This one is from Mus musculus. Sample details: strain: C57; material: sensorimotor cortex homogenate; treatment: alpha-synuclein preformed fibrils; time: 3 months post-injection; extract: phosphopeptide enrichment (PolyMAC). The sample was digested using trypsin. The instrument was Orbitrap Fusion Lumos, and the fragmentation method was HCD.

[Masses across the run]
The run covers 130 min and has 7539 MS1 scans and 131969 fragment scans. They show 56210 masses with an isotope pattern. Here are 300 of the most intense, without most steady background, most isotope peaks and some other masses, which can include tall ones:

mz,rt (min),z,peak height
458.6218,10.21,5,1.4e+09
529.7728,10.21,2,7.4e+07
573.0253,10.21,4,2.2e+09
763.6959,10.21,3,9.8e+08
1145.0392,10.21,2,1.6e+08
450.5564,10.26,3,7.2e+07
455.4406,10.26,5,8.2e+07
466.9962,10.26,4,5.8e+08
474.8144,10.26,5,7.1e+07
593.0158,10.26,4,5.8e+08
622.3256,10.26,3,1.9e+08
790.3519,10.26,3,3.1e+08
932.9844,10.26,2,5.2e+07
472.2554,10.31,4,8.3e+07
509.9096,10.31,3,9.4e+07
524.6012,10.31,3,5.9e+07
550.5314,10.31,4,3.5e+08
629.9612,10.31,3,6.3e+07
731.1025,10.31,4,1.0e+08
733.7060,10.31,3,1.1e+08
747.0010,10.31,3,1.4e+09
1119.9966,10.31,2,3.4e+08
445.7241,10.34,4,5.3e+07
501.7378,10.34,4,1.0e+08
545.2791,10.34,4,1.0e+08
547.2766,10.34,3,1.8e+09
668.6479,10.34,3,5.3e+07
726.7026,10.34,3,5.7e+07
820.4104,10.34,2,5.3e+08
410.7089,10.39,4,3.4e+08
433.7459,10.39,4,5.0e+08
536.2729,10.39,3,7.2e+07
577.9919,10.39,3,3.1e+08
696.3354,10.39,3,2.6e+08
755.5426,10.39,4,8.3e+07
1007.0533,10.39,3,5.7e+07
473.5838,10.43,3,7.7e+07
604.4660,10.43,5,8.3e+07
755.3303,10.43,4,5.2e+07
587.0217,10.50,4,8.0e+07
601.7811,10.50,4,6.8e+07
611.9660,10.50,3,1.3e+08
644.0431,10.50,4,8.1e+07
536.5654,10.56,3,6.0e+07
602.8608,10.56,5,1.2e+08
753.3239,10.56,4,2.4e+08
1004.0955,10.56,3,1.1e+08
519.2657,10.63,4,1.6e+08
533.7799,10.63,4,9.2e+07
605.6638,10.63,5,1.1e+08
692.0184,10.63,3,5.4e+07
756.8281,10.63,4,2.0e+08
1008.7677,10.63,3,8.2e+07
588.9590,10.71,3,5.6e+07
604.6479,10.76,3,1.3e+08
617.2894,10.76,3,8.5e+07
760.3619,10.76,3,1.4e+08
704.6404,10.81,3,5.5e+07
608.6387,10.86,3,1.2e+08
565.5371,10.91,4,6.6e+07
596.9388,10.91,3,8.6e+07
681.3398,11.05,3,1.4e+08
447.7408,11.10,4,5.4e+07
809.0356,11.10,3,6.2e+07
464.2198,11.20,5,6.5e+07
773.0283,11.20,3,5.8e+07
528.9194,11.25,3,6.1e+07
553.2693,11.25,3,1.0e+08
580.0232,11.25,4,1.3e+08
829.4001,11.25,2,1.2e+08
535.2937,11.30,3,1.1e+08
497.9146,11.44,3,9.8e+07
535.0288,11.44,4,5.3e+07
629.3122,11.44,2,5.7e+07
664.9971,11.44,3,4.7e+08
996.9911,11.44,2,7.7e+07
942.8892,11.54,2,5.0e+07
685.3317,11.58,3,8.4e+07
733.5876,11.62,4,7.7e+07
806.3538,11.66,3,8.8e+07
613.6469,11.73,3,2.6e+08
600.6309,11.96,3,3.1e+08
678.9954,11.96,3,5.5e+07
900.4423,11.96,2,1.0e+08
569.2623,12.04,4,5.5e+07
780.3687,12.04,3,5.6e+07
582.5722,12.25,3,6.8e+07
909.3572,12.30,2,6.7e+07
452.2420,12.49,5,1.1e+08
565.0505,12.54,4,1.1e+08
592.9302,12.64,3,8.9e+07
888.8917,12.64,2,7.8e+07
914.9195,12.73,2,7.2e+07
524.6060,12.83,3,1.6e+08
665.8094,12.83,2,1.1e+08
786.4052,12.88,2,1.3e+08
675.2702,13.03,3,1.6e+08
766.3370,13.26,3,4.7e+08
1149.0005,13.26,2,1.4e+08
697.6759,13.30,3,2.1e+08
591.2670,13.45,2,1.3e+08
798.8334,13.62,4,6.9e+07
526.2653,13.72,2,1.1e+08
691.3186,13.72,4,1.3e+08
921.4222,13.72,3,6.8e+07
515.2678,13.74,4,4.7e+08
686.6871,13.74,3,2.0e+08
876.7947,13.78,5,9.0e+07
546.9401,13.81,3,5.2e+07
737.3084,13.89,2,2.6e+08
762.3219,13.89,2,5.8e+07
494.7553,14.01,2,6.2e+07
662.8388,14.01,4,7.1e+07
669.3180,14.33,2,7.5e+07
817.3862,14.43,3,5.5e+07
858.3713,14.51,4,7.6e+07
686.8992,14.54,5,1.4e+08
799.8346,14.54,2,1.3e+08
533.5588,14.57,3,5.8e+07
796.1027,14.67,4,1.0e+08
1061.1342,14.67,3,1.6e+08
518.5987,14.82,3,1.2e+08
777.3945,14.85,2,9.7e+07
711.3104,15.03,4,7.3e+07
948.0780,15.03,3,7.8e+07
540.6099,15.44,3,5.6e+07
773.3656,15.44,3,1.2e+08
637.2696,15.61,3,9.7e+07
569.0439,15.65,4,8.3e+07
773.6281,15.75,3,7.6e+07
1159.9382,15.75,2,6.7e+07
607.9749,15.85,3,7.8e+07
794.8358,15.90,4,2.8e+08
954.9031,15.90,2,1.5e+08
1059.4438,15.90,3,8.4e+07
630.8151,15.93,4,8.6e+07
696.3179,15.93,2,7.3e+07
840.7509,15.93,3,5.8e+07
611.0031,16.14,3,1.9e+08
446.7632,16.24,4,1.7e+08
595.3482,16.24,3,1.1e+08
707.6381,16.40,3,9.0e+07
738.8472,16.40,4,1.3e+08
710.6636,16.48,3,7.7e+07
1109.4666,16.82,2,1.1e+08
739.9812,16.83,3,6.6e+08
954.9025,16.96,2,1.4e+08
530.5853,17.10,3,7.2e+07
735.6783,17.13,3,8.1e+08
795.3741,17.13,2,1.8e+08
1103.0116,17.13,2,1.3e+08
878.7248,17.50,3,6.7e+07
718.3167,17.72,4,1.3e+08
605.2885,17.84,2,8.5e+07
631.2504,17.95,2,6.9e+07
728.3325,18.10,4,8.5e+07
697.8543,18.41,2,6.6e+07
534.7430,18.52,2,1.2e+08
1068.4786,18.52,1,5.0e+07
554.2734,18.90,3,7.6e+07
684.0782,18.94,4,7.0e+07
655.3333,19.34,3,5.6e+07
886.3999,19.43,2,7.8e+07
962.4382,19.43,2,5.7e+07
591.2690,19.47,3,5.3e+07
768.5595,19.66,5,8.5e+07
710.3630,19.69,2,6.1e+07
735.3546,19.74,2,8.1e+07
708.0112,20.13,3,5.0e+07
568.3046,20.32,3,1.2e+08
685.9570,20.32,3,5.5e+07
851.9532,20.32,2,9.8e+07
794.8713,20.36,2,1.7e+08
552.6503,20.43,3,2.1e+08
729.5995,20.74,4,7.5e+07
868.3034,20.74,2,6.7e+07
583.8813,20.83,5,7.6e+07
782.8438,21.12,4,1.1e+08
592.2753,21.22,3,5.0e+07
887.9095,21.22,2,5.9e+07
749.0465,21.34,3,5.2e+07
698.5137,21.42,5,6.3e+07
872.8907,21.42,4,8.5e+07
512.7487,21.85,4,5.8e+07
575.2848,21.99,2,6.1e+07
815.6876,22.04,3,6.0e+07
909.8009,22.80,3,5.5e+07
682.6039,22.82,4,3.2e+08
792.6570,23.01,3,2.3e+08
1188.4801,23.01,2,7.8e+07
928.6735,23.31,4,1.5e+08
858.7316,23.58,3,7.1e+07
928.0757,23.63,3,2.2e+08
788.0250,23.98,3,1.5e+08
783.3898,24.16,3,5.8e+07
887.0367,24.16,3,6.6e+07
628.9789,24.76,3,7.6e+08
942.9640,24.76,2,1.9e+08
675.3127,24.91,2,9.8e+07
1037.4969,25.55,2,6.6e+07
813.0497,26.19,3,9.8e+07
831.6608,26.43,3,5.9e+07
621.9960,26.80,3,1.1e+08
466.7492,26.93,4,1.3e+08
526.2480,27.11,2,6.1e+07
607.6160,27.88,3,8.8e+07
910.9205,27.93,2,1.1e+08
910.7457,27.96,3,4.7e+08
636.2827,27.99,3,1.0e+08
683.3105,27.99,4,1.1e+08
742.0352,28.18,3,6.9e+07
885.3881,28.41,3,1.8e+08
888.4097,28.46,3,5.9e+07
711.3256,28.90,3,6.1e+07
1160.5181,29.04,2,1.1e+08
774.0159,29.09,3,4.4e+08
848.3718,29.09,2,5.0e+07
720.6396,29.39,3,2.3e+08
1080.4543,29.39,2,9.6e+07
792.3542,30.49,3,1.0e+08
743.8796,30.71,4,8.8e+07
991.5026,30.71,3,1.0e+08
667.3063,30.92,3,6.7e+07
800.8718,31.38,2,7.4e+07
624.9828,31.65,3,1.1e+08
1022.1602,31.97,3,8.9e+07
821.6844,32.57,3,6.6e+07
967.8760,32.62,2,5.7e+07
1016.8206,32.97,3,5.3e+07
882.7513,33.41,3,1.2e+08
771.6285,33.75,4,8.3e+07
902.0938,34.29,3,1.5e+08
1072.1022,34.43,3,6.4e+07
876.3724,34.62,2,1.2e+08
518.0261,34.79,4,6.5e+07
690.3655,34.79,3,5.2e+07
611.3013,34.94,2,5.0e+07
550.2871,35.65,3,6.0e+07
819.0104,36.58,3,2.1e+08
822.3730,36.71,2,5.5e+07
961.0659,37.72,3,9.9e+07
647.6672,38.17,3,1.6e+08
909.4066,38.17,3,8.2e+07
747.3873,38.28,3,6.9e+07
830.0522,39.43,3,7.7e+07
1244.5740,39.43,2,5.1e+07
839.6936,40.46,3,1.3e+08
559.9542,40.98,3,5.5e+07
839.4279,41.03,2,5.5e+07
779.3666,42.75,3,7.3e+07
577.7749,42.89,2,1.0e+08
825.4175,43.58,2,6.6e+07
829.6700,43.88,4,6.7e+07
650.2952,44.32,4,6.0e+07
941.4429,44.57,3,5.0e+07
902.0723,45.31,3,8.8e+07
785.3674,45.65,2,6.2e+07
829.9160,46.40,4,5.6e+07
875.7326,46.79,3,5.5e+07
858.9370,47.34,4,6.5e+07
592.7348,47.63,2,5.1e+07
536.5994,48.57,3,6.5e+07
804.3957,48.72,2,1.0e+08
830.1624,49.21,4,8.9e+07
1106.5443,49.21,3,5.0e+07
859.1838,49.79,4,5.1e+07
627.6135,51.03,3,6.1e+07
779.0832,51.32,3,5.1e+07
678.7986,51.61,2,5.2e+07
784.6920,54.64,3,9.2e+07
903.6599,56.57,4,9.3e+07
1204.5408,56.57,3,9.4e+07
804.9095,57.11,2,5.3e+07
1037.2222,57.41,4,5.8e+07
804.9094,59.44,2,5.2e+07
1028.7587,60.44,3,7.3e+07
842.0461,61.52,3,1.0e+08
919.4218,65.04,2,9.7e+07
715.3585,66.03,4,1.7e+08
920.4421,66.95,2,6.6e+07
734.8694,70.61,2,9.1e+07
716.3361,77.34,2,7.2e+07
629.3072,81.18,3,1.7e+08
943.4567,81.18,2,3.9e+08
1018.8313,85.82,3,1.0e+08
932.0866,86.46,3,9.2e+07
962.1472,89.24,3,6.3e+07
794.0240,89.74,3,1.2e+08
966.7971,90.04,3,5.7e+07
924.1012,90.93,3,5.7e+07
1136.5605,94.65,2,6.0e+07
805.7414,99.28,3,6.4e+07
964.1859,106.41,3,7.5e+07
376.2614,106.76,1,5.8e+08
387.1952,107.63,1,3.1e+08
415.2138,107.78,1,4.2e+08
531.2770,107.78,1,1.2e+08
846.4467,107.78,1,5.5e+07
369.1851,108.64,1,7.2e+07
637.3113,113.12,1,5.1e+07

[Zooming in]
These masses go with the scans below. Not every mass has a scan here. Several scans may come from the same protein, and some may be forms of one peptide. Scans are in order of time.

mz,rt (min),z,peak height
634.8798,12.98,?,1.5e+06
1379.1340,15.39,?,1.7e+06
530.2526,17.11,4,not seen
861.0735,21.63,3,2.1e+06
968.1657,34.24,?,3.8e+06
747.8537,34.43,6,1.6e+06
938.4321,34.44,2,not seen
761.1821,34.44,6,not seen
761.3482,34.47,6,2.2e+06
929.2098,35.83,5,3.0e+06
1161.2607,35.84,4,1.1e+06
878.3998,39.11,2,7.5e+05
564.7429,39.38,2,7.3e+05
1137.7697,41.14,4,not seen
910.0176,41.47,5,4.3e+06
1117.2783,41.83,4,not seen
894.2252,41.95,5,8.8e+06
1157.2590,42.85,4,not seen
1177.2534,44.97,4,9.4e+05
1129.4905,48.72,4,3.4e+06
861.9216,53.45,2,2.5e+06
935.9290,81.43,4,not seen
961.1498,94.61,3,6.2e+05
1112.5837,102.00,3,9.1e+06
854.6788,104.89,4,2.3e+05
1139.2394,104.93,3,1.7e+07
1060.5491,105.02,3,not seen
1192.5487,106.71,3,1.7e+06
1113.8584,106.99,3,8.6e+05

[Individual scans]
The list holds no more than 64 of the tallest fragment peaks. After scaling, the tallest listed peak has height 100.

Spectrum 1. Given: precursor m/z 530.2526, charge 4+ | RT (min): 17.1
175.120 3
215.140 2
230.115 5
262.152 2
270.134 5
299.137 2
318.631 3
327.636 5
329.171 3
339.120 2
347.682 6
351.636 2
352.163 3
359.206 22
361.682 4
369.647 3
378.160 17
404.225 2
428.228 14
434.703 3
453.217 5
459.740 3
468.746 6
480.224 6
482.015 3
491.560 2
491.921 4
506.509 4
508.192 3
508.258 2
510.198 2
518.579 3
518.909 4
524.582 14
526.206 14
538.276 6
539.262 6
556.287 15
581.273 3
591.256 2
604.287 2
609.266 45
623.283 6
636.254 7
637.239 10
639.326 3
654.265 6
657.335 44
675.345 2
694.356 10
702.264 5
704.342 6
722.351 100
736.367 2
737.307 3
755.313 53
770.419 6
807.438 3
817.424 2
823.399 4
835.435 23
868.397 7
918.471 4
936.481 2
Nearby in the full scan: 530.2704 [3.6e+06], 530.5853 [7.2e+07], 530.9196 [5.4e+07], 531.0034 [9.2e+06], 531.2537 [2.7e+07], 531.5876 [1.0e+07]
Peak assignments: 722.351 is b7 | 609.266 is b6 | 835.435 is b8 | 428.228 is internal PSRS | 524.582 is b14³⁺ | 694.356 is a7 | 704.342 is b7-H2O | 468.746 is b9²⁺ | 480.224 is b5 | 361.682 is b7²⁺ | 918.471 is b9-H2O | 352.163 is b3 | 581.273 is a6 | 807.438 is a8 | 459.740 is b9-H2O²⁺ | 508.192 is internal S(ph)PSR | 936.481 is b9 | 591.256 is b6-H2O | 510.198 is internal ITQS(ph) | 817.424 is b8-H2O
ID: VDHGAEIITQS(ph)PSRSSVASP
Assignment confidence: 40%
Next best: VDHGAEIITQSPSRSSVAS(ph)P (20%); VDHGAEIITQSPSRSS(ph)VASP (10%); VDHGAEIITQSPSRS(ph)SVASP (10%)
Same sequence; the site is what is uncertain.
From: Microtubule-associated protein 2 (Map2, P20357), if the peptide is right

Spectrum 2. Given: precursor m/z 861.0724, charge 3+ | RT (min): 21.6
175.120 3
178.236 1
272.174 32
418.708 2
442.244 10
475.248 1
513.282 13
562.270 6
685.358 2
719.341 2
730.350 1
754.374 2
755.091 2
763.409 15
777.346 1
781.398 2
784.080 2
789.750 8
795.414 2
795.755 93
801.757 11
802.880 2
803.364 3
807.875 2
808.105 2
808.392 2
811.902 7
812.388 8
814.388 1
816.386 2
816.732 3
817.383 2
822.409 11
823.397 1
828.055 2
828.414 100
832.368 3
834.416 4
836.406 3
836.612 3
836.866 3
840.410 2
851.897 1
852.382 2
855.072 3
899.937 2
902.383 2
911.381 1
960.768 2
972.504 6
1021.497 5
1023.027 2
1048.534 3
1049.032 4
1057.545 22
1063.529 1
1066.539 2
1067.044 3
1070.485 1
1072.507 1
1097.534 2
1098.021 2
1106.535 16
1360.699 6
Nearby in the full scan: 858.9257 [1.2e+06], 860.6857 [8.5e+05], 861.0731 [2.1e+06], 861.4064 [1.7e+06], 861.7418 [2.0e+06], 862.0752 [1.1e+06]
Peak assignments: 828.414 is precursor-H3PO4³⁺ | 272.174 is y2 | 1106.535 is b21-H3PO4²⁺ | 513.282 is y10-H3PO4²⁺ | 442.244 is b4 | 1360.699 is b13-H3PO4 | 562.270 is y10²⁺ | 1021.497 is y19-H3PO4²⁺ | 855.072 is precursor-H2O³⁺ | 836.406 is b8 | 175.120 is y1 | 418.708 is b8²⁺ | 899.937 is b16²⁺ | 1023.027 is b20-H3PO4²⁺ | 1070.485 is y19²⁺ | 475.248 is b9²⁺
ID: ARVDHGAEIITQS(ph)PSRSSVAS(ph)PR
Assignment confidence: 80%
From: Microtubule-associated protein 2 (Map2, P20357), if the peptide is right

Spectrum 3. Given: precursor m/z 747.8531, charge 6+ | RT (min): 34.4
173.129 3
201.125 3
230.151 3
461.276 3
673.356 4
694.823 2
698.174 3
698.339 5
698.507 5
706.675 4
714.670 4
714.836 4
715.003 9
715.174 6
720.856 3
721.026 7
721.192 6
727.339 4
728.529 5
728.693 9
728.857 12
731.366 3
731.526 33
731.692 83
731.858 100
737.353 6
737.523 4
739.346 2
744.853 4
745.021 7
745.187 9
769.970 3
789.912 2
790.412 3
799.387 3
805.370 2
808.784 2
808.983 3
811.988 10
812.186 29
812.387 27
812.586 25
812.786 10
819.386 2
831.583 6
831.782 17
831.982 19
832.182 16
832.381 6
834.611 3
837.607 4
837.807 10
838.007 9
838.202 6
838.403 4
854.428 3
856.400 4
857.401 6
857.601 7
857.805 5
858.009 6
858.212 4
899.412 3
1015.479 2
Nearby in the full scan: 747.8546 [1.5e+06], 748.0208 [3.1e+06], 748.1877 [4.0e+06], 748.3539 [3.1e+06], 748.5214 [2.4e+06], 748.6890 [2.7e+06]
Peak assignments: 731.858 is precursor-H3PO4⁶⁺ 13C2 | 731.692 is precursor-H3PO4⁶⁺ 13C | 731.526 is precursor-H3PO4⁶⁺ | 745.187 is precursor-NH3⁶⁺ 13C | 745.021 is precursor-NH3⁶⁺ | 673.356 is y6 | 744.853 is precursor-H2O⁶⁺ | 706.675 is y19³⁺ | 854.428 is y15²⁺ | 461.276 is y4 | 201.125 is b2 | 790.412 is y14²⁺ 13C | 173.129 is a2 | 789.912 is y14²⁺
ID: VTKPDLVHQEAVDKEES(ph)YESSGEHESLTM(ox)ESLKPDEGKK
Assignment confidence: 15%
Next best: VTKPDLVHQEAVDKEESYES(ph)SGEHESLTM(ox)ESLKPDEGKK (15%); VTKPDLVHQEAVDKEESYESS(ph)GEHESLTM(ox)ESLKPDEGKK (10%); VTKPDLVHQEAVDKEESY(ph)ESSGEHESLTM(ox)ESLKPDEGKK (10%)
Same sequence; the site is what is uncertain.
From: Microtubule-associated protein 2 (Map2, P20357), if the peptide is right

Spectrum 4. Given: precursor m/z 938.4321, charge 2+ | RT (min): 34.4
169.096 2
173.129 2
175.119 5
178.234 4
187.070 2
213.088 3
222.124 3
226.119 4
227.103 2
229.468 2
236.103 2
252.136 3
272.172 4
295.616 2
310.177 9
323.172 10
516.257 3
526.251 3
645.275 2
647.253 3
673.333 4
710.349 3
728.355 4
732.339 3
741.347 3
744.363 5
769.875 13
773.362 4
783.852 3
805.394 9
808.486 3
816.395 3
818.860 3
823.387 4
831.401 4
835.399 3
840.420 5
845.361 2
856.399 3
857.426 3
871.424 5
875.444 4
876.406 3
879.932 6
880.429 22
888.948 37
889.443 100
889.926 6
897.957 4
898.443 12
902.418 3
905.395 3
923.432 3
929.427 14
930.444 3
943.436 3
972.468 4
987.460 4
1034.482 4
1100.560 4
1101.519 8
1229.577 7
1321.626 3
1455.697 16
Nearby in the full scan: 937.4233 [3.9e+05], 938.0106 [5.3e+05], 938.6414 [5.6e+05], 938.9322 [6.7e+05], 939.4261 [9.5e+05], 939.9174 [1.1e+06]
Peak assignments: 889.443 is precursor-H3PO4²⁺ | 1455.697 is y12 | 929.427 is precursor-H2O²⁺ | 769.875 is y13-H3PO4²⁺ | 323.172 is b4-H3PO4 | 310.177 is y2 | 805.394 is y14-H3PO4²⁺ | 1101.519 is y9 | 744.363 is y6 | 728.355 is y12²⁺ | 972.468 is y8 | 526.251 is y4 | 816.395 is b15-H3PO4²⁺ | 818.860 is y13²⁺ | 647.253 is b6 | 222.124 is b3-H2O | 783.852 is b14²⁺ | 169.096 is b2 | 227.103 is internal PE | 845.361 is y14-H2O²⁺
ID: APAT(ph)PEKEEVAFSEYK
Assignment confidence: 99%
From: Microtubule-associated protein 2 (Map2, P20357)

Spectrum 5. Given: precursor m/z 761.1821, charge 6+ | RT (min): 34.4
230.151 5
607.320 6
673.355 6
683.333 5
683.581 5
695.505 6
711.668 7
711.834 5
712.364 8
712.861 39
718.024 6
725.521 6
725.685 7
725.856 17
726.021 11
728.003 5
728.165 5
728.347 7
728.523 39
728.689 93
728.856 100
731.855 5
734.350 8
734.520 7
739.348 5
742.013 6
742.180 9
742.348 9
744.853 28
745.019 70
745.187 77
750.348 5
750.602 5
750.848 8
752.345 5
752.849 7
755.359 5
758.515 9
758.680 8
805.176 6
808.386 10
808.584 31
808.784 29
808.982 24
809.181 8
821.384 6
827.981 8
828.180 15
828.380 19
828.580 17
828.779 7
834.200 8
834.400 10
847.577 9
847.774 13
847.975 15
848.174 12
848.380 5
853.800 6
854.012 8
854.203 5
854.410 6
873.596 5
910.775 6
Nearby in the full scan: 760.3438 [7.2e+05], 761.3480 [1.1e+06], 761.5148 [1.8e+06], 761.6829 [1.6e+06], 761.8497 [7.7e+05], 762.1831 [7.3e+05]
Peak assignments: 745.187 is precursor-H3PO4⁶⁺ 13C2 | 745.019 is precursor-H3PO4⁶⁺ 13C | 744.853 is precursor-H3PO4⁶⁺ | 734.350 is b6 | 673.355 is y6 | 821.384 is y14-NH3²⁺
ID: VT(ph)KPDLVHQEAVDKEESYESSGEHESLTM(ox)ES(ph)LKPDEGKK
Assignment confidence: 10%
Next best: VTKPDLVHQEAVDKEES(ph)YESSGEHESLTM(ox)ES(ph)LKPDEGKK (5%); VTKPDLVHQEAVDKEESYES(ph)SGEHESLTM(ox)ES(ph)LKPDEGKK (5%)
Same sequence; the site is what is uncertain.
From: Microtubule-associated protein 2 (Map2, P20357), if the peptide is right

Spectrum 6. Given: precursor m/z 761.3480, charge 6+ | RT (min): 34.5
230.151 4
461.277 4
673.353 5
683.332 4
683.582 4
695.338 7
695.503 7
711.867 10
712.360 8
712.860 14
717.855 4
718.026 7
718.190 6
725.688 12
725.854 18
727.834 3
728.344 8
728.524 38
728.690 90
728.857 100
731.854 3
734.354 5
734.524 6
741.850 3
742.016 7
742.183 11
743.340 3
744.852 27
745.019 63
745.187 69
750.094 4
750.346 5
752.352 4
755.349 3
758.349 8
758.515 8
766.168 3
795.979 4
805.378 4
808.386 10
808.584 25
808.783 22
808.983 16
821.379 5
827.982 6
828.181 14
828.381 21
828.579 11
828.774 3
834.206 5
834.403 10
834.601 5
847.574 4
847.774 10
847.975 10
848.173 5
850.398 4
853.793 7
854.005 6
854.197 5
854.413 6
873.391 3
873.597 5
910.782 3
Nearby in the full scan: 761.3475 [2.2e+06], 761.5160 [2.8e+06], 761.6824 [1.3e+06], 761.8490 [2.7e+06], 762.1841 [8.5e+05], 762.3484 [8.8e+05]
Peak assignments: -
ID: none found

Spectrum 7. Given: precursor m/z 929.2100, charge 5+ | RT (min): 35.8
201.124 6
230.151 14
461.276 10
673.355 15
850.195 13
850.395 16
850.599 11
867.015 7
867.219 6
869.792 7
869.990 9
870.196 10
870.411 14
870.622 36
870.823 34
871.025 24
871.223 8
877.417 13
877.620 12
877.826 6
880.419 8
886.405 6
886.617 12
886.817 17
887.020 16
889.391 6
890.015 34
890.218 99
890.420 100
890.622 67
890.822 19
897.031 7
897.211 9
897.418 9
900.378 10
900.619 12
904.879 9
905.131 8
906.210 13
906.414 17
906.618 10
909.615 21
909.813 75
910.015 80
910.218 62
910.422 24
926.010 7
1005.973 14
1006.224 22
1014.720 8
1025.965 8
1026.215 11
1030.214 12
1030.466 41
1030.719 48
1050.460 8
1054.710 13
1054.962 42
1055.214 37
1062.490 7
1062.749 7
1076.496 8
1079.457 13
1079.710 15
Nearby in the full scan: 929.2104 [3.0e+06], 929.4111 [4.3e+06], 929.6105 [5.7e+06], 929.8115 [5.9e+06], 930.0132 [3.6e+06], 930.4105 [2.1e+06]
Peak assignments: -
ID: unidentified

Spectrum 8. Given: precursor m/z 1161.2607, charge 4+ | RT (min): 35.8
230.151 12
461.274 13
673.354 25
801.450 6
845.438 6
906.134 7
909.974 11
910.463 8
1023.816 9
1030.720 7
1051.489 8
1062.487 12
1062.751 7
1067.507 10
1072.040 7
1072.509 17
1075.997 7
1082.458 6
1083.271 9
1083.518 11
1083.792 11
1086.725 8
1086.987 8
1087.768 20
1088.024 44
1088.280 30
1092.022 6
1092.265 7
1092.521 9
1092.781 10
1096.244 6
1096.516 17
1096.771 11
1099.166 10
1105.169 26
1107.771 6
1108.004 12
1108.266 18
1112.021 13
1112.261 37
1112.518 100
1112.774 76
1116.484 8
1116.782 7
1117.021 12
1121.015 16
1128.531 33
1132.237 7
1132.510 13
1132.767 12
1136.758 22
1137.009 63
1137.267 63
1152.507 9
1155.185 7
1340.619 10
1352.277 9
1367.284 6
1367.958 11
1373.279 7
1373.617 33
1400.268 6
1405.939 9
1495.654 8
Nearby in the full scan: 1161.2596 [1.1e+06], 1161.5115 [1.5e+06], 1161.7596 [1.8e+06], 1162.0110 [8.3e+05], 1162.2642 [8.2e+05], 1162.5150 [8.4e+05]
Peak assignments: -
ID: no confident match

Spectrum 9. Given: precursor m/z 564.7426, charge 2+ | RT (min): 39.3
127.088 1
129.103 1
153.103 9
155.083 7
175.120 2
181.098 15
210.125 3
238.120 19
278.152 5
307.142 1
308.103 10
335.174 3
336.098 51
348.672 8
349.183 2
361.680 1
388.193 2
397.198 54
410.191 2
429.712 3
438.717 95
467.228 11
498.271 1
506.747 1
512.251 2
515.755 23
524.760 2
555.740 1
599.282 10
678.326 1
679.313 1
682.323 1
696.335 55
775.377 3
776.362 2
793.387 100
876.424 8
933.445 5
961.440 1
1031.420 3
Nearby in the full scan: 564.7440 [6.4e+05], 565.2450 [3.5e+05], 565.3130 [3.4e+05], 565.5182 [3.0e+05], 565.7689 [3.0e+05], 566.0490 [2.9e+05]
Peak assignments: 793.387 is y7 | 438.717 is y8-H3PO4²⁺ | 696.335 is y6 | 397.198 is y7²⁺ | 336.098 is b3 | 515.755 is precursor-H3PO4²⁺ | 238.120 is b3-H3PO4 | 467.228 is y9-H3PO4²⁺ | 599.282 is y5 | 308.103 is a3 | 348.672 is y6²⁺ | 876.424 is y8-H3PO4 | 155.083 is b2 | 933.445 is y9-H3PO4 | 335.174 is b4-H3PO4 | 775.377 is y7-H2O | 1031.420 is y9 | 175.120 is y1 | 512.251 is y4 | 349.183 is y3 | 776.362 is y7-NH3 | 388.193 is y7-H2O²⁺ | 127.088 is a2 | 679.313 is y6-NH3 | 555.740 is precursor-H2O²⁺ | 682.323 is b7-H3PO4 | 678.326 is y6-H2O
ID: PGT(ph)PPSYSSR
Assignment confidence: 99%
From: Microtubule-associated protein 2 (Map2, P20357)

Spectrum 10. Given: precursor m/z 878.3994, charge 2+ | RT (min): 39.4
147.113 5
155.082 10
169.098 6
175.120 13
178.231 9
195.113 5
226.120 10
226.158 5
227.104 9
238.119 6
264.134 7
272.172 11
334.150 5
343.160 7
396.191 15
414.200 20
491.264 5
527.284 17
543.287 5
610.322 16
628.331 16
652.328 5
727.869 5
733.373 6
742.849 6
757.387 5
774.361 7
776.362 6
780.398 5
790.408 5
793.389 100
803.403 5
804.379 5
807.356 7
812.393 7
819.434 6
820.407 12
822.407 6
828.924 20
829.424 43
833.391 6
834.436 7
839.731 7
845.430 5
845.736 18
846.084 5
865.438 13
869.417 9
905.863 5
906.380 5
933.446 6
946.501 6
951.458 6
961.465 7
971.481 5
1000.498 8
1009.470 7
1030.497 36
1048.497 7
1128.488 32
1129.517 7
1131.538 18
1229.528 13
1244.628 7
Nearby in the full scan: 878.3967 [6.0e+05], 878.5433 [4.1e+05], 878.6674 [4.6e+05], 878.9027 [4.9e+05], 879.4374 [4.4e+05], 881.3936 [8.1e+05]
Relative to scan 9, this peptide measures about 627.31 Da heavier. Shared peaks include scan 9's b2, y1 and y7.
Peak assignments: 793.389 is y7 | 829.424 is precursor-H3PO4²⁺ | 1030.497 is y10-H3PO4 | 1128.488 is y10 | 414.200 is b5 | 1131.538 is y11-H3PO4 | 527.284 is b6 | 610.322 is b7-H2O | 628.331 is b7 | 396.191 is b5-H2O | 1229.528 is y11 | 865.438 is b10-H3PO4 | 175.120 is y1 | 155.082 is b2 | 343.160 is b4 | 1244.628 is y12-H3PO4 | 933.446 is y9-H3PO4 | 776.362 is y7-NH3 | 195.113 is internal PP
ID: PGSTAITPGT(ph)PPSYSSR
Assignment confidence: 98%
From: Microtubule-associated protein 2 (Map2, P20357)

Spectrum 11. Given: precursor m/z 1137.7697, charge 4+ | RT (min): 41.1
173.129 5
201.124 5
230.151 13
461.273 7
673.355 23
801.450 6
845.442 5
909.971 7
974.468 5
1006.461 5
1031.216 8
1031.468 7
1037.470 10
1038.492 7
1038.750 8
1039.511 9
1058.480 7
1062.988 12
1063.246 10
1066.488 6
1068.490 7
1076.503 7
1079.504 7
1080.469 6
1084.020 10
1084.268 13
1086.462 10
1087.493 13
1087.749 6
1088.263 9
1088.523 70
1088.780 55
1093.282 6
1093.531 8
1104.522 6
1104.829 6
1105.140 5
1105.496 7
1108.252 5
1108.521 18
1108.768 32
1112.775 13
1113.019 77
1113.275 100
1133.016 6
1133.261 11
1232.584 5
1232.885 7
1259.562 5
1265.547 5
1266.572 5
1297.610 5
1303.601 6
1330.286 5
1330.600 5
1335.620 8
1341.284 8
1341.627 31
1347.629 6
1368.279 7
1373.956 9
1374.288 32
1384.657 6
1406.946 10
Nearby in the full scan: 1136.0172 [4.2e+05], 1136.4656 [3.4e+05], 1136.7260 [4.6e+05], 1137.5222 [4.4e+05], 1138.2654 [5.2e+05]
Peak assignments: 1113.275 is precursor-H3PO4⁴⁺ 13C2 | 1113.019 is precursor-H3PO4⁴⁺ 13C | 1341.627 is y11 | 673.355 is y6 | 1112.775 is precursor-H3PO4⁴⁺ | 1133.261 is precursor-NH3⁴⁺ 13C | 461.273 is y4 | 909.971 is b16²⁺ | 1133.016 is precursor-NH3⁴⁺ | 801.450 is y7 | 845.442 is b15²⁺ | 173.129 is a2 | 201.124 is b2
ID: VTKPDLVHQEAVDKEESYES(ph)SGEHESLTMES(ph)LKPDEGKK selected as M+2
Assignment confidence: 10%
Next best: VTKPDLVHQEAVDKEESYESSGEHES(ph)LTMES(ph)LKPDEGKK selected as M+2 (10%); VTKPDLVHQEAVDKEESYESS(ph)GEHESLTMES(ph)LKPDEGKK selected as M+2 (10%); VTKPDLVHQEAVDKEES(ph)YESSGEHESLTMES(ph)LKPDEGKK selected as M+2 (10%)
Same sequence; the site is what is uncertain.
From: Microtubule-associated protein 2 (Map2, P20357), if the peptide is right

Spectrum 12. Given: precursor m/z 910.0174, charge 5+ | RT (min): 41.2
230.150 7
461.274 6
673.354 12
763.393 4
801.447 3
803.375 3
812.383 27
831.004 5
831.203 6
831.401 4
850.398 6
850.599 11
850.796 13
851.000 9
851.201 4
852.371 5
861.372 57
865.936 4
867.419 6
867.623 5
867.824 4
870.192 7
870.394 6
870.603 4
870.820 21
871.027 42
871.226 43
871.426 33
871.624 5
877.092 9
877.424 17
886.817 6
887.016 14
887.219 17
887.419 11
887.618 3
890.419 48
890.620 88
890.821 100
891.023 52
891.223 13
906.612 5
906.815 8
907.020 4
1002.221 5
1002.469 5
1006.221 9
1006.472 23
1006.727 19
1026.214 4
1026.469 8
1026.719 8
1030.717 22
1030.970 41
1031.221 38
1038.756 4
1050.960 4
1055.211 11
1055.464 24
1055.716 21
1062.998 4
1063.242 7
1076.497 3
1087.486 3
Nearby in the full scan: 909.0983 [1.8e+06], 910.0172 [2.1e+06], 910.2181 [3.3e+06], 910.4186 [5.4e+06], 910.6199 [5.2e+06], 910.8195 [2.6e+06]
Peak assignments: 890.821 is precursor-H3PO4⁵⁺ 13C2 | 890.620 is precursor-H3PO4⁵⁺ 13C | 891.023 is precursor-H3PO4⁵⁺ 13C3 | 890.419 is precursor-H3PO4⁵⁺ | 877.424 is y15-H2O²⁺ | 673.354 is y6 | 906.815 is precursor-NH3⁵⁺ 13C | 461.274 is y4 | 906.612 is precursor-NH3⁵⁺ | 1038.756 is y26³⁺ | 907.020 is precursor-NH3⁵⁺ 13C2 | 801.447 is y7
ID: VTKPDLVHQEAVDKEES(ph)YESSGEHESLTMES(ph)LKPDEGKK
Assignment confidence: 10%
Next best: VT(ph)KPDLVHQEAVDKEESYESSGEHESLTMES(ph)LKPDEGKK (5%); VTKPDLVHQEAVDKEESYES(ph)SGEHESLTMES(ph)LKPDEGKK (5%); VTKPDLVHQEAVDKEESYESSGEHES(ph)LTMES(ph)LKPDEGKK (5%)
Same sequence; the site is what is uncertain.
From: Microtubule-associated protein 2 (Map2, P20357), if the peptide is right

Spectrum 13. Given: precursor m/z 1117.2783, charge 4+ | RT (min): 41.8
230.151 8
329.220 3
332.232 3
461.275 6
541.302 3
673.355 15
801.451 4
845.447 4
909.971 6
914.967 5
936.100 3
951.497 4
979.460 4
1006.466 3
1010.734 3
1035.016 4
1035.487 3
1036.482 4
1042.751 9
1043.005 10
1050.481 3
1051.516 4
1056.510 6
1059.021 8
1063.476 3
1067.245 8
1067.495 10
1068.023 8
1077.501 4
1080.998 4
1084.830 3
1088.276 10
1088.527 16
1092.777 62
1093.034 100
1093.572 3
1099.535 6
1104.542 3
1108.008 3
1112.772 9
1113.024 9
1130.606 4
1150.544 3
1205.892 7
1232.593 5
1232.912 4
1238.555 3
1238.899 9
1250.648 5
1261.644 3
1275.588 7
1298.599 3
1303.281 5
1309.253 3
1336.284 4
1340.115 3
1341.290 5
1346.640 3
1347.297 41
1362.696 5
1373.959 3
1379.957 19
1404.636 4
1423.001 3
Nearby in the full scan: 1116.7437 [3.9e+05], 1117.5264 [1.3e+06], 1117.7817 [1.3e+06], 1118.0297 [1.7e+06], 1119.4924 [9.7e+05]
Peak assignments: 1093.034 is precursor-H3PO4⁴⁺ 13C | 1092.777 is precursor-H3PO4⁴⁺ | 1379.957 is y36³⁺ | 673.355 is y6 | 1067.495 is y37⁴⁺ 13C | 1043.005 is y19-NH3²⁺ | 1112.772 is precursor-H2O⁴⁺ | 1113.024 is precursor-NH3⁴⁺ | 1238.899 is y32³⁺ 13C | 1067.245 is y37⁴⁺ | 1275.588 is y23-H3PO4²⁺ | 1099.535 is b19²⁺ | 461.275 is y4 | 909.971 is b16²⁺ | 1362.696 is y12 | 914.967 is y16²⁺ | 801.451 is y7 | 1404.636 is y25-H3PO4²⁺ | 1051.516 is y19²⁺ | 1130.606 is y10 | 1035.016 is b18²⁺ | 845.447 is b15²⁺ | 1261.644 is y11 | 1340.115 is y24-H3PO4²⁺ | 1238.555 is y32³⁺ | 329.220 is b3 | 541.302 is b5 | 1150.544 is y21-H3PO4²⁺ | 1309.253 is y34³⁺ | 1035.487 is b27³⁺ | 332.232 is y3
ID: VTKPDLVHQEAVDKEESYES(ph)SGEHESLTMESLKPDEGKK
Assignment confidence: 65%
Next best: VTKPDLVHQEAVDKEESYESS(ph)GEHESLTMESLKPDEGKK (20%); VTKPDLVHQEAVDKEESYESSGEHES(ph)LTMESLKPDEGKK (5%)
Same sequence; the site is what is uncertain.
From: Microtubule-associated protein 2 (Map2, P20357)

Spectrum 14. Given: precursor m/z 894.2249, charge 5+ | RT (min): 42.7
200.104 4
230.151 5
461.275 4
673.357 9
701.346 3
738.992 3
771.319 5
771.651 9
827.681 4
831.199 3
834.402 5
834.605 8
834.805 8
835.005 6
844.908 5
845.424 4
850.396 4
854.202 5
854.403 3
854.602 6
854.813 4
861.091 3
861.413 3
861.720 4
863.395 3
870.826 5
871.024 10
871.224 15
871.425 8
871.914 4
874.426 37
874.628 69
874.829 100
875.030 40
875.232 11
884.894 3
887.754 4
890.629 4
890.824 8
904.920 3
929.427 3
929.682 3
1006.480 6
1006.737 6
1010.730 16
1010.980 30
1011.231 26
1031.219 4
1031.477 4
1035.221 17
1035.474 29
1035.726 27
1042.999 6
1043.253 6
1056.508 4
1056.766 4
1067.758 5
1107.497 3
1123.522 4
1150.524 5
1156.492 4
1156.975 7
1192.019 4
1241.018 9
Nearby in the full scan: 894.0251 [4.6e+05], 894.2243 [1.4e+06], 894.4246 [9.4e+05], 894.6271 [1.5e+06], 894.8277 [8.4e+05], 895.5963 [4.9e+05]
Peak assignments: -
ID: no peptide assigned

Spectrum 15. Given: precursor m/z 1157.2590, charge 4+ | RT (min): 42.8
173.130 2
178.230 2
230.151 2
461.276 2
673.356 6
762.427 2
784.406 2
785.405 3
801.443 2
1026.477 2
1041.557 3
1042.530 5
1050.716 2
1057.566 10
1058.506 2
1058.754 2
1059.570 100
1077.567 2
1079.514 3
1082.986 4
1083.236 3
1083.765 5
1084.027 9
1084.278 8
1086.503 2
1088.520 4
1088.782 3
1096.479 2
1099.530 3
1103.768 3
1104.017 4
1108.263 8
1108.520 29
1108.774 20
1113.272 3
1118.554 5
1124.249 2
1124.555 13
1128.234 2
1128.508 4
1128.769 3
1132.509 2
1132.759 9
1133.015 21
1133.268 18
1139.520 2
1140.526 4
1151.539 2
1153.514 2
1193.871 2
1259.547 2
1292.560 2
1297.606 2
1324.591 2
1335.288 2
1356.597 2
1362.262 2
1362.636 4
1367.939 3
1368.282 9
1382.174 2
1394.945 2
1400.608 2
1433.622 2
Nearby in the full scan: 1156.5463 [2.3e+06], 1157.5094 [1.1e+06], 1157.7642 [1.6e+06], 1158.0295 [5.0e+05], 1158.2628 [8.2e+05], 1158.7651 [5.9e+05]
Peak assignments: -
ID: unidentified

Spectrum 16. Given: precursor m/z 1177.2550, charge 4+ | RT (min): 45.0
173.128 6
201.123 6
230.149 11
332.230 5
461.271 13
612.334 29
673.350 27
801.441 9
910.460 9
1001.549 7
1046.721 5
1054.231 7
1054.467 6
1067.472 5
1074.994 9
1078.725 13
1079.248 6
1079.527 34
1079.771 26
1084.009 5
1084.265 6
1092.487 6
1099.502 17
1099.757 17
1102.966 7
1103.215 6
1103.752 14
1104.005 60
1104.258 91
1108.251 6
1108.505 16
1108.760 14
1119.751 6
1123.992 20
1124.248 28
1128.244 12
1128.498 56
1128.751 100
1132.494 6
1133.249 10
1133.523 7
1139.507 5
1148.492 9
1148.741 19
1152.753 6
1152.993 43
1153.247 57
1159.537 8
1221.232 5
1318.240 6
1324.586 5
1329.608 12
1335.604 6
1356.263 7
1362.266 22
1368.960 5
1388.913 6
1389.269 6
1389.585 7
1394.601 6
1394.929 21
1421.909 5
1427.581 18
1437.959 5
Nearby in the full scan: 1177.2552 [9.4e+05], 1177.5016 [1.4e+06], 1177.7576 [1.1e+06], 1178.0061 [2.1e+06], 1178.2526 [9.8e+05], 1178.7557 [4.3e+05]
Peak assignments: -
ID: unknown

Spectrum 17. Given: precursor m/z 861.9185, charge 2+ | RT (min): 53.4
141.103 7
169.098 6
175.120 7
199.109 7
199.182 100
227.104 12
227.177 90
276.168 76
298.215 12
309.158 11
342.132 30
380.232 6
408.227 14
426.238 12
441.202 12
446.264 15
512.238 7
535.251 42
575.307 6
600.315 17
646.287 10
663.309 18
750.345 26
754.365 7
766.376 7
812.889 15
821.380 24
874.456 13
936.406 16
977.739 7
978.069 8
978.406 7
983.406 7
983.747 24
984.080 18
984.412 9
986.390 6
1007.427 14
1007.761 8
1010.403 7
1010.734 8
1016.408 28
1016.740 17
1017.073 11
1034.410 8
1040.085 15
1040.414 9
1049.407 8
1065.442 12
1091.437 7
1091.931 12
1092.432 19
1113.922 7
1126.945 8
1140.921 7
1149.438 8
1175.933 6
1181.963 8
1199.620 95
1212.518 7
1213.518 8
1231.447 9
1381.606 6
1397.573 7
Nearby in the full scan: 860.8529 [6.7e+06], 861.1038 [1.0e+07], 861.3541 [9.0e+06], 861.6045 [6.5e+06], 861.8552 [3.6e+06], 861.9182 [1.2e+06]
Peak assignments: 1199.620 is y11 | 600.315 is y11²⁺ | 446.264 is y4 | 874.456 is y8 | 426.238 is b5-H3PO4 | 575.307 is y5
ID: GLSS(ph)VPEVAEVEPTTK
Assignment confidence: 60%
Next best: GLS(ph)SVPEVAEVEPTTK (30%)
Same sequence; the site is what is uncertain.
From: Microtubule-associated protein 2 (Map2, P20357)

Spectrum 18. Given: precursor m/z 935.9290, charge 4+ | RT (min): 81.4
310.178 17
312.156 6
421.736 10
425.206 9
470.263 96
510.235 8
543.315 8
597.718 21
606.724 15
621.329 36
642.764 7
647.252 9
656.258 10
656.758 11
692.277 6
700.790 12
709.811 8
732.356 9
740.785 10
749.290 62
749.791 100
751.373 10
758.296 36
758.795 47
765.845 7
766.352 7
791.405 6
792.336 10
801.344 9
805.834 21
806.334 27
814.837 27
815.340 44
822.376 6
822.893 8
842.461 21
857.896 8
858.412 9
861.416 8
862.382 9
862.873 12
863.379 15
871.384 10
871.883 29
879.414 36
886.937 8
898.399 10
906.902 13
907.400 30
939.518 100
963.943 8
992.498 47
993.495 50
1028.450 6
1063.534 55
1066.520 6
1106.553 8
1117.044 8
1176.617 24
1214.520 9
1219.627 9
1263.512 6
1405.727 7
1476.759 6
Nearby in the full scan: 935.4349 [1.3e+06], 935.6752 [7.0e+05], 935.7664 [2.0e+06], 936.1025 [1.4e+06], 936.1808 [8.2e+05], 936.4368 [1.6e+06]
Peak assignments: 939.518 is y9 | 470.263 is y9²⁺ | 842.461 is y8 | 421.736 is y8²⁺ | 1219.627 is b12 | 1214.520 is b24-NH3²⁺ | 510.235 is b5 | 543.315 is y5 | 1106.553 is b11 | 791.405 is b8
ID: GHDLSPLASDILTNTSGSM(ox)DEGDDY(ph)LPPTTPAVEK selected as M+1
Assignment confidence: 45%
From: Microtubule-associated protein 2 (Map2, P20357), if the peptide is right

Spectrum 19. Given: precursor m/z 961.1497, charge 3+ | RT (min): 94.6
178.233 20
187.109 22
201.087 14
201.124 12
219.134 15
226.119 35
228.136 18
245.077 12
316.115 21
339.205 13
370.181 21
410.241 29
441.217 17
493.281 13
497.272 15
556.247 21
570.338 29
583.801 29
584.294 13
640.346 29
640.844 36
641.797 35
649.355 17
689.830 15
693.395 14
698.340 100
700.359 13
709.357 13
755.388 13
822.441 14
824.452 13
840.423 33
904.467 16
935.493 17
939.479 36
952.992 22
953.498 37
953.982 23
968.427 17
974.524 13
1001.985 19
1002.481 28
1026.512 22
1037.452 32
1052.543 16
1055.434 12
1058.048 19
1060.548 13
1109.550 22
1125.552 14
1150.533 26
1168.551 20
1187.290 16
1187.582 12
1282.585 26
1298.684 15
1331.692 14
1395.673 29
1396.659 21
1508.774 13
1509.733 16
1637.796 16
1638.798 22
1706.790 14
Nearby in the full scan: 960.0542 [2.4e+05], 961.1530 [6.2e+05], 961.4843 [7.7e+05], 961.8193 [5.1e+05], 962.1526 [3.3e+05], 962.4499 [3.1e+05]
Peak assignments: 698.340 is b13²⁺ | 641.797 is b12²⁺ | 1037.452 is b10-H2O | 570.338 is b5 | 640.346 is b6-NH3 | 1395.673 is b13 | 410.241 is internal PQLA | 1282.585 is b12 | 1150.533 is b11-H2O | 1638.798 is b15 13C | 1109.550 is b21-NH3²⁺ | 316.115 is internal AED | 1168.551 is b11 | 649.355 is b13-H3PO4²⁺ | 968.427 is b9 | 1637.796 is b15 | 689.830 is b13-NH3²⁺ | 219.134 is y2 | 339.205 is internal PQL | 1508.774 is b14 | 1060.548 is y10 | 201.124 is y2-H2O
ID: RLSNVSS(ph)SGSINLLESPQLATLAEDVT
Assignment confidence: 40%
Next best: RLSNVSSS(ph)GSINLLESPQLATLAEDVT (30%); RLSNVS(ph)SSGSINLLESPQLATLAEDVT (20%)
Same sequence; the site is what is uncertain.
From: Microtubule-associated protein 2 (Map2, P20357)

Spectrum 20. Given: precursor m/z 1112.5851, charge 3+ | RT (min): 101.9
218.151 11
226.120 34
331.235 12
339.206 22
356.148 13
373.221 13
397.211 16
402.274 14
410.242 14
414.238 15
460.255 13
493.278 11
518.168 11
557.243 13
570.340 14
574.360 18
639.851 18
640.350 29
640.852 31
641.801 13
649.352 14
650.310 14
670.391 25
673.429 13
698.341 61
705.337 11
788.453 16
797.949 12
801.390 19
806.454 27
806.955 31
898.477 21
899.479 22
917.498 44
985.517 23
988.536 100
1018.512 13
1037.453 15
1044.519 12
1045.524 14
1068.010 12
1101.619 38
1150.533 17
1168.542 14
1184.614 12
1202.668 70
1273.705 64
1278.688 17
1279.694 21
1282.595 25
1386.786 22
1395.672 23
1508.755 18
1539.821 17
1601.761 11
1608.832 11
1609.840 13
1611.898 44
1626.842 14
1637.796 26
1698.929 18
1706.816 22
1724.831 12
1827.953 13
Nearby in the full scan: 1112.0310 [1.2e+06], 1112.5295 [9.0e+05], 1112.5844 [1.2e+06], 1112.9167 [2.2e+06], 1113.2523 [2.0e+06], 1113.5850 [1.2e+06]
Peak assignments: 988.536 is y10 | 1202.668 is y12 | 1273.705 is y13 | 698.341 is b13²⁺ | 917.498 is y9 | 1611.898 is y16 | 1101.619 is y11 | 226.120 is internal PQ | 806.955 is y16²⁺ 13C | 640.350 is b6-NH3 | 806.454 is y16²⁺ | 1637.796 is b15 | 1282.595 is b12 | 1395.672 is b13 | 339.206 is internal PQL | 899.479 is y9-H2O | 1706.816 is b16-H2O | 1386.786 is y14 | 1698.929 is y17 | 574.360 is y6 | 1508.755 is b14 | 1539.821 is b15-H3PO4 | 1150.533 is b11-H2O | 788.453 is y8 | 414.238 is internal LSNV | 1037.453 is b10-H2O | 649.352 is b13-H3PO4²⁺ | 410.242 is internal PQLA | 1626.842 is b16-H3PO4 | 402.274 is y4 | 570.340 is b5 | 1168.542 is b11 | 641.801 is b12²⁺ | 673.429 is y7 | 797.949 is y16-NH3²⁺ | 331.235 is y3 | 1724.831 is b16 | 1184.614 is b12-H3PO4 | 218.151 is y2
ID: RLSNVSSS(ph)GSINLLESPQLATLAEDVTAALAK
Assignment confidence: 30%
Next best: RLSNVS(ph)SSGSINLLESPQLATLAEDVTAALAK (30%); RLSNVSS(ph)SGSINLLESPQLATLAEDVTAALAK (30%); RLS(ph)NVSSSGSINLLESPQLATLAEDVTAALAK (5%)
Same sequence; the site is what is uncertain.
From: Microtubule-associated protein 2 (Map2, P20357)

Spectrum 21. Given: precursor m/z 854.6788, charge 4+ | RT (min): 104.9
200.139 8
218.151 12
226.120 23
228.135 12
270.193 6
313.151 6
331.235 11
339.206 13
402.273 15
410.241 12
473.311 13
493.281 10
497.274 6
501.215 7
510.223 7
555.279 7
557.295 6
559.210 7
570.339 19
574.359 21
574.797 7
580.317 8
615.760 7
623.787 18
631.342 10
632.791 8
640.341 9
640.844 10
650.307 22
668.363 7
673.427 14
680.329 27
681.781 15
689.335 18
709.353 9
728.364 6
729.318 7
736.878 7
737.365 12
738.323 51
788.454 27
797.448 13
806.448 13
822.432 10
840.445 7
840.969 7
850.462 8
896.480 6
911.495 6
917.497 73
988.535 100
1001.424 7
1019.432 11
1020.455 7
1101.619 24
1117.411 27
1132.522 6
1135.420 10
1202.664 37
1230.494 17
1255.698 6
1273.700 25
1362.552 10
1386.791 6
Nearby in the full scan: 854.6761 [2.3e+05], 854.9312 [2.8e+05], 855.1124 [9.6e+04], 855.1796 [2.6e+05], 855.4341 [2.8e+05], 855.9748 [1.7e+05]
Peak assignments: 988.535 is y10 | 917.497 is y9 | 738.323 is b13²⁺ | 1202.664 is y12 | 788.454 is y8 | 1117.411 is b10-H2O | 1273.700 is y13 | 1101.619 is y11 | 226.120 is internal PQ | 574.359 is y6 | 570.339 is b5 | 689.335 is b13-H3PO4²⁺ | 1230.494 is b11-H2O | 402.273 is y4 | 681.781 is b12²⁺ | 673.427 is y7 | 806.448 is y16²⁺ | 473.311 is y5 | 797.448 is y16-H2O²⁺ | 339.206 is internal PQL | 228.135 is internal IN | 218.151 is y2 | 410.241 is internal PQLA | 331.235 is y3 | 1135.420 is b10 | 1362.552 is b12 | 640.341 is b6-NH3 | 200.139 is y2-H2O | 632.791 is b12-H3PO4²⁺ | 559.210 is b10-H2O²⁺ | 729.318 is b13-H2O²⁺ | 840.969 is y17-H2O²⁺ | 1386.791 is y14 | 1255.698 is y13-H2O | 270.193 is b2 | 313.151 is internal SPQ
ID: RLSNVSS(ph)S(ph)GSINLLESPQLATLAEDVTAALAK
Assignment confidence: 25%
Next best: RLSNVS(ph)SS(ph)GSINLLESPQLATLAEDVTAALAK (20%); RLSNVS(ph)S(ph)SGSINLLESPQLATLAEDVTAALAK (20%); RLS(ph)NVS(ph)SSGSINLLESPQLATLAEDVTAALAK (10%)
Same sequence; the site is what is uncertain.
From: Microtubule-associated protein 2 (Map2, P20357), if the peptide is right

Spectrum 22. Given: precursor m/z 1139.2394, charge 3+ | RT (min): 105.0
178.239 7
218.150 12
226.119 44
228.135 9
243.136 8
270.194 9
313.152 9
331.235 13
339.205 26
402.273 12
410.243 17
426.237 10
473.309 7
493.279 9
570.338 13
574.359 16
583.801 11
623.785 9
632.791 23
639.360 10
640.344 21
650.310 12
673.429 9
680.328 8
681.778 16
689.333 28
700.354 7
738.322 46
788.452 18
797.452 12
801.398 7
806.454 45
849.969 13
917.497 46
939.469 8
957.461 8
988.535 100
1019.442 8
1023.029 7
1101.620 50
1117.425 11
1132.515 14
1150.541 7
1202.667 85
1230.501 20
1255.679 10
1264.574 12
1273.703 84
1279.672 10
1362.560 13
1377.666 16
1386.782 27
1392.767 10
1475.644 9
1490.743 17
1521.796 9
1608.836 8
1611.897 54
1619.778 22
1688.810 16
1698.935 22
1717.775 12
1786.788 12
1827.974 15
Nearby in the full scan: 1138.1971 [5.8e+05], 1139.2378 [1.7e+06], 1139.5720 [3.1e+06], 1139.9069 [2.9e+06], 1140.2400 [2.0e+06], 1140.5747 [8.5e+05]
Peak assignments: 988.535 is y10 | 1202.667 is y12 | 1273.703 is y13 | 1611.897 is y16 | 1101.620 is y11 | 917.497 is y9 | 738.322 is b13²⁺ | 806.454 is y16²⁺ | 226.119 is internal PQ | 689.333 is b13-H3PO4²⁺ | 1386.782 is y14 | 339.205 is internal PQL | 632.791 is b12-H3PO4²⁺ | 1698.935 is y17 | 1619.778 is b15-H3PO4 | 640.344 is b6-NH3 | 1230.501 is b11-H2O | 788.452 is y8 | 1490.743 is b14-H3PO4 | 410.243 is internal PQLA | 574.359 is y6 | 1377.666 is b13-H3PO4 | 681.778 is b12²⁺ | 1827.974 is y18 | 1362.560 is b12 | 570.338 is b5 | 331.235 is y3 | 849.969 is y17²⁺ | 402.273 is y4 | 1786.788 is b16-H2O | 1717.775 is b15 | 218.150 is y2 | 1264.574 is b12-H3PO4 | 797.452 is y16-H2O²⁺ | 426.237 is internal SPQL | 639.360 is b6-H2O | 1475.644 is b13 | 673.429 is y7 | 270.194 is b2 | 313.152 is internal SPQ | 228.135 is internal IN | 243.136 is internal LE | 473.309 is y5
ID: RLSNVSS(ph)S(ph)GSINLLESPQLATLAEDVTAALAK
Assignment confidence: 25%
Next best: RLSNVS(ph)S(ph)SGSINLLESPQLATLAEDVTAALAK (20%); RLSNVS(ph)SS(ph)GSINLLESPQLATLAEDVTAALAK (20%); RLSNVSSS(ph)GS(ph)INLLESPQLATLAEDVTAALAK (10%)
Same sequence; the site is what is uncertain.
From: Microtubule-associated protein 2 (Map2, P20357), if the peptide is right

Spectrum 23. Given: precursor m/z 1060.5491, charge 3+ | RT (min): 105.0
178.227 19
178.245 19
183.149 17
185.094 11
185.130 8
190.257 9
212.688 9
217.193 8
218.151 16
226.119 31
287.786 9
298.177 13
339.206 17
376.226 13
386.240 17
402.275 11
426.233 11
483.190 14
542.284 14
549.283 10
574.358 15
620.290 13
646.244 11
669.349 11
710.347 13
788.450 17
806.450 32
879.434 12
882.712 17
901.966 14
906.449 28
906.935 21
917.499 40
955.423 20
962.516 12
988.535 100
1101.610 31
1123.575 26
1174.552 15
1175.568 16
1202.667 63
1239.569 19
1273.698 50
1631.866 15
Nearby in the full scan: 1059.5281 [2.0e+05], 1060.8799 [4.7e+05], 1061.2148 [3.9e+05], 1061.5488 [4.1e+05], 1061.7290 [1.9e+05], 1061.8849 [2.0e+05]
Peak assignments: 988.535 is y10 | 1202.667 is y12 | 1273.698 is y13 | 917.499 is y9 | 806.450 is y16²⁺ | 1101.610 is y11 | 226.119 is internal PQ | 1239.569 is b12 | 788.450 is y8 | 339.206 is internal PQL | 218.151 is y2 | 574.358 is y6 | 962.516 is y19-NH3²⁺ | 402.275 is y4 | 426.233 is internal SPQL | 185.094 is internal SP | 185.130 is internal LA
ID: LSNVS(ph)SSGSINLLESPQLATLAEDVTAALAK
Assignment confidence: 25%
Next best: LSNVSS(ph)SGSINLLESPQLATLAEDVTAALAK (20%); LS(ph)NVSSSGSINLLESPQLATLAEDVTAALAK (20%); LSNVSSS(ph)GSINLLESPQLATLAEDVTAALAK (15%)
Same sequence; the site is what is uncertain.
From: Microtubule-associated protein 2 (Map2, P20357), if the peptide is right

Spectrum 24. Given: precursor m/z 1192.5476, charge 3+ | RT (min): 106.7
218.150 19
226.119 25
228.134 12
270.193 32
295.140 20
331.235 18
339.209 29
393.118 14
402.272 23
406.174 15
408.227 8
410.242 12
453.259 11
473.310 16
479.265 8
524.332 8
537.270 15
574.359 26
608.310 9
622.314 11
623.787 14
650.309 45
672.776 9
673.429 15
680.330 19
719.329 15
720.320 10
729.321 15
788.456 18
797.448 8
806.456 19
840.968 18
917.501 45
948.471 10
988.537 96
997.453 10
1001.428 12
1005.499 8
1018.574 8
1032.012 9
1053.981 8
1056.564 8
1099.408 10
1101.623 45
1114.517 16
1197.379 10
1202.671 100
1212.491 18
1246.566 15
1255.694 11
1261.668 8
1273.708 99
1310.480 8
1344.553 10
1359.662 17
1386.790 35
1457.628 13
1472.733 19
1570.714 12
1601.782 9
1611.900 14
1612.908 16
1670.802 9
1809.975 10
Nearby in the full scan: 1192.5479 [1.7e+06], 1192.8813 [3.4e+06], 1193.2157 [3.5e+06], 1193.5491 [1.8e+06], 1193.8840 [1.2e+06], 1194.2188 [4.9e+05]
Peak assignments: 1202.671 is y12 | 1273.708 is y13 | 988.537 is y10 | 650.309 is b5 | 1101.623 is y11 | 917.501 is y9 | 1386.790 is y14 | 270.193 is b2 | 574.359 is y6 | 226.119 is internal PQ | 402.272 is y4 | 806.456 is y16²⁺ | 218.150 is y2 | 788.456 is y8 | 840.968 is y17-H3PO4²⁺ | 331.235 is y3 | 1612.908 is y16 13C | 473.310 is y5 | 673.429 is y7 | 729.321 is b13-H3PO4²⁺ | 719.329 is b6-H3PO4 | 393.118 is internal S(ph)PQ | 1611.900 is y16 | 1457.628 is b13-H3PO4 | 410.242 is internal PQLA | 1570.714 is b14-H3PO4 | 228.134 is internal IN | 1255.694 is y13-H2O | 622.314 is a5 | 453.259 is b4-H3PO4 | 1809.975 is y18-H3PO4 | 1344.553 is b12-H3PO4 | 1197.379 is b10-H2O | 672.776 is b12-H3PO4²⁺ | 1018.574 is y20-H3PO4²⁺ | 797.448 is y16-H2O²⁺
ID: RLS(ph)NVS(ph)S(ph)SGSINLLES(ph)PQLATLAEDVTAALAK
Assignment confidence: 20%
Next best: RLS(ph)NVS(ph)SS(ph)GSINLLES(ph)PQLATLAEDVTAALAK (15%); RLS(ph)NVSS(ph)S(ph)GSINLLES(ph)PQLATLAEDVTAALAK (5%)
Same sequence; the site is what is uncertain.
From: Microtubule-associated protein 2 (Map2, P20357), if the peptide is right

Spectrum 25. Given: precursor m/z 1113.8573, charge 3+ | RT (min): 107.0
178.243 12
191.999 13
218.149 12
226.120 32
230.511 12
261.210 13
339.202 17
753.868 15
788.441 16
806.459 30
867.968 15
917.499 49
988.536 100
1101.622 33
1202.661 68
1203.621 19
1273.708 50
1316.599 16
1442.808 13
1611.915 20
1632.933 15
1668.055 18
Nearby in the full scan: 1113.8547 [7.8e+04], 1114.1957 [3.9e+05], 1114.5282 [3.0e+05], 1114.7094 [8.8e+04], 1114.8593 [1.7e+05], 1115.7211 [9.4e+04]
Peak assignments: -
ID: no reliable match

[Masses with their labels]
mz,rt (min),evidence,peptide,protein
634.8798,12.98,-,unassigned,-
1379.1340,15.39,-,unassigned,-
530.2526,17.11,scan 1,VDHGAEIITQS(ph)PSRSSVASP (only a guess),"Map2, if the peptide is right"
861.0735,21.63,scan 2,ARVDHGAEIITQS(ph)PSRSSVAS(ph)PR (uncertain),"Map2, if the peptide is right"
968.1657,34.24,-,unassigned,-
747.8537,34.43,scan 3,VTKPDLVHQEAVDKEES(ph)YESSGEHESLTM(ox)ESLKPDEGKK (only a guess),"Map2, if the peptide is right"
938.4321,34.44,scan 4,APAT(ph)PEKEEVAFSEYK,Map2
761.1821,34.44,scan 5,VT(ph)KPDLVHQEAVDKEESYESSGEHESLTM(ox)ES(ph)LKPDEGKK (only a guess),"Map2, if the peptide is right"
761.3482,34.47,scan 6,unassigned,-
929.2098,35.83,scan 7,unassigned,-
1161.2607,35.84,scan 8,unassigned,-
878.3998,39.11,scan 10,PGSTAITPGT(ph)PPSYSSR,Map2
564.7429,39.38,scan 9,PGT(ph)PPSYSSR,Map2
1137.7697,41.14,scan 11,VTKPDLVHQEAVDKEESYES(ph)SGEHESLTMES(ph)LKPDEGKK selected as M+2 (only a guess),"Map2, if the peptide is right"
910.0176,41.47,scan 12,VTKPDLVHQEAVDKEES(ph)YESSGEHESLTMES(ph)LKPDEGKK (only a guess),"Map2, if the peptide is right"
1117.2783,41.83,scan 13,VTKPDLVHQEAVDKEESYES(ph)SGEHESLTMESLKPDEGKK (site uncertain),Map2
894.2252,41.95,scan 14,unassigned,-
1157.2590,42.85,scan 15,unassigned,-
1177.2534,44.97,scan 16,unassigned,-
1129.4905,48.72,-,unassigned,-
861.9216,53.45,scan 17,GLSS(ph)VPEVAEVEPTTK (site uncertain),Map2
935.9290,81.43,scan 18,GHDLSPLASDILTNTSGSM(ox)DEGDDY(ph)LPPTTPAVEK selected as M+1 (only a guess),"Map2, if the peptide is right"
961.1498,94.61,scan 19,RLSNVSS(ph)SGSINLLESPQLATLAEDVT (site uncertain),Map2
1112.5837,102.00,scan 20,RLSNVSSS(ph)GSINLLESPQLATLAEDVTAALAK (site uncertain),Map2
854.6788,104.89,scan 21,RLSNVSS(ph)S(ph)GSINLLESPQLATLAEDVTAALAK (only a guess),"Map2, if the peptide is right"
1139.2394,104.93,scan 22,RLSNVSS(ph)S(ph)GSINLLESPQLATLAEDVTAALAK (only a guess),"Map2, if the peptide is right"
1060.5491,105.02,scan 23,LSNVS(ph)SSGSINLLESPQLATLAEDVTAALAK (only a guess),"Map2, if the peptide is right"
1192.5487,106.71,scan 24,RLS(ph)NVS(ph)S(ph)SGSINLLES(ph)PQLATLAEDVTAALAK (only a guess),"Map2, if the peptide is right"
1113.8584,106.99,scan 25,unassigned,-

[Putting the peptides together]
- Scans 4, 9, 10, 13, 17, 19 and 20: 7 peptides of Microtubule-associated protein 2 (Map2, P20357). These scans cover residues 1020-1035, 1120-1158, 1355-1370, 1600-1616 and 1794-1825 of its 1828 residues. Scans 1, 2, 3, 5, 11, 12, 18, 21, 22, 23 and 24 may belong here too.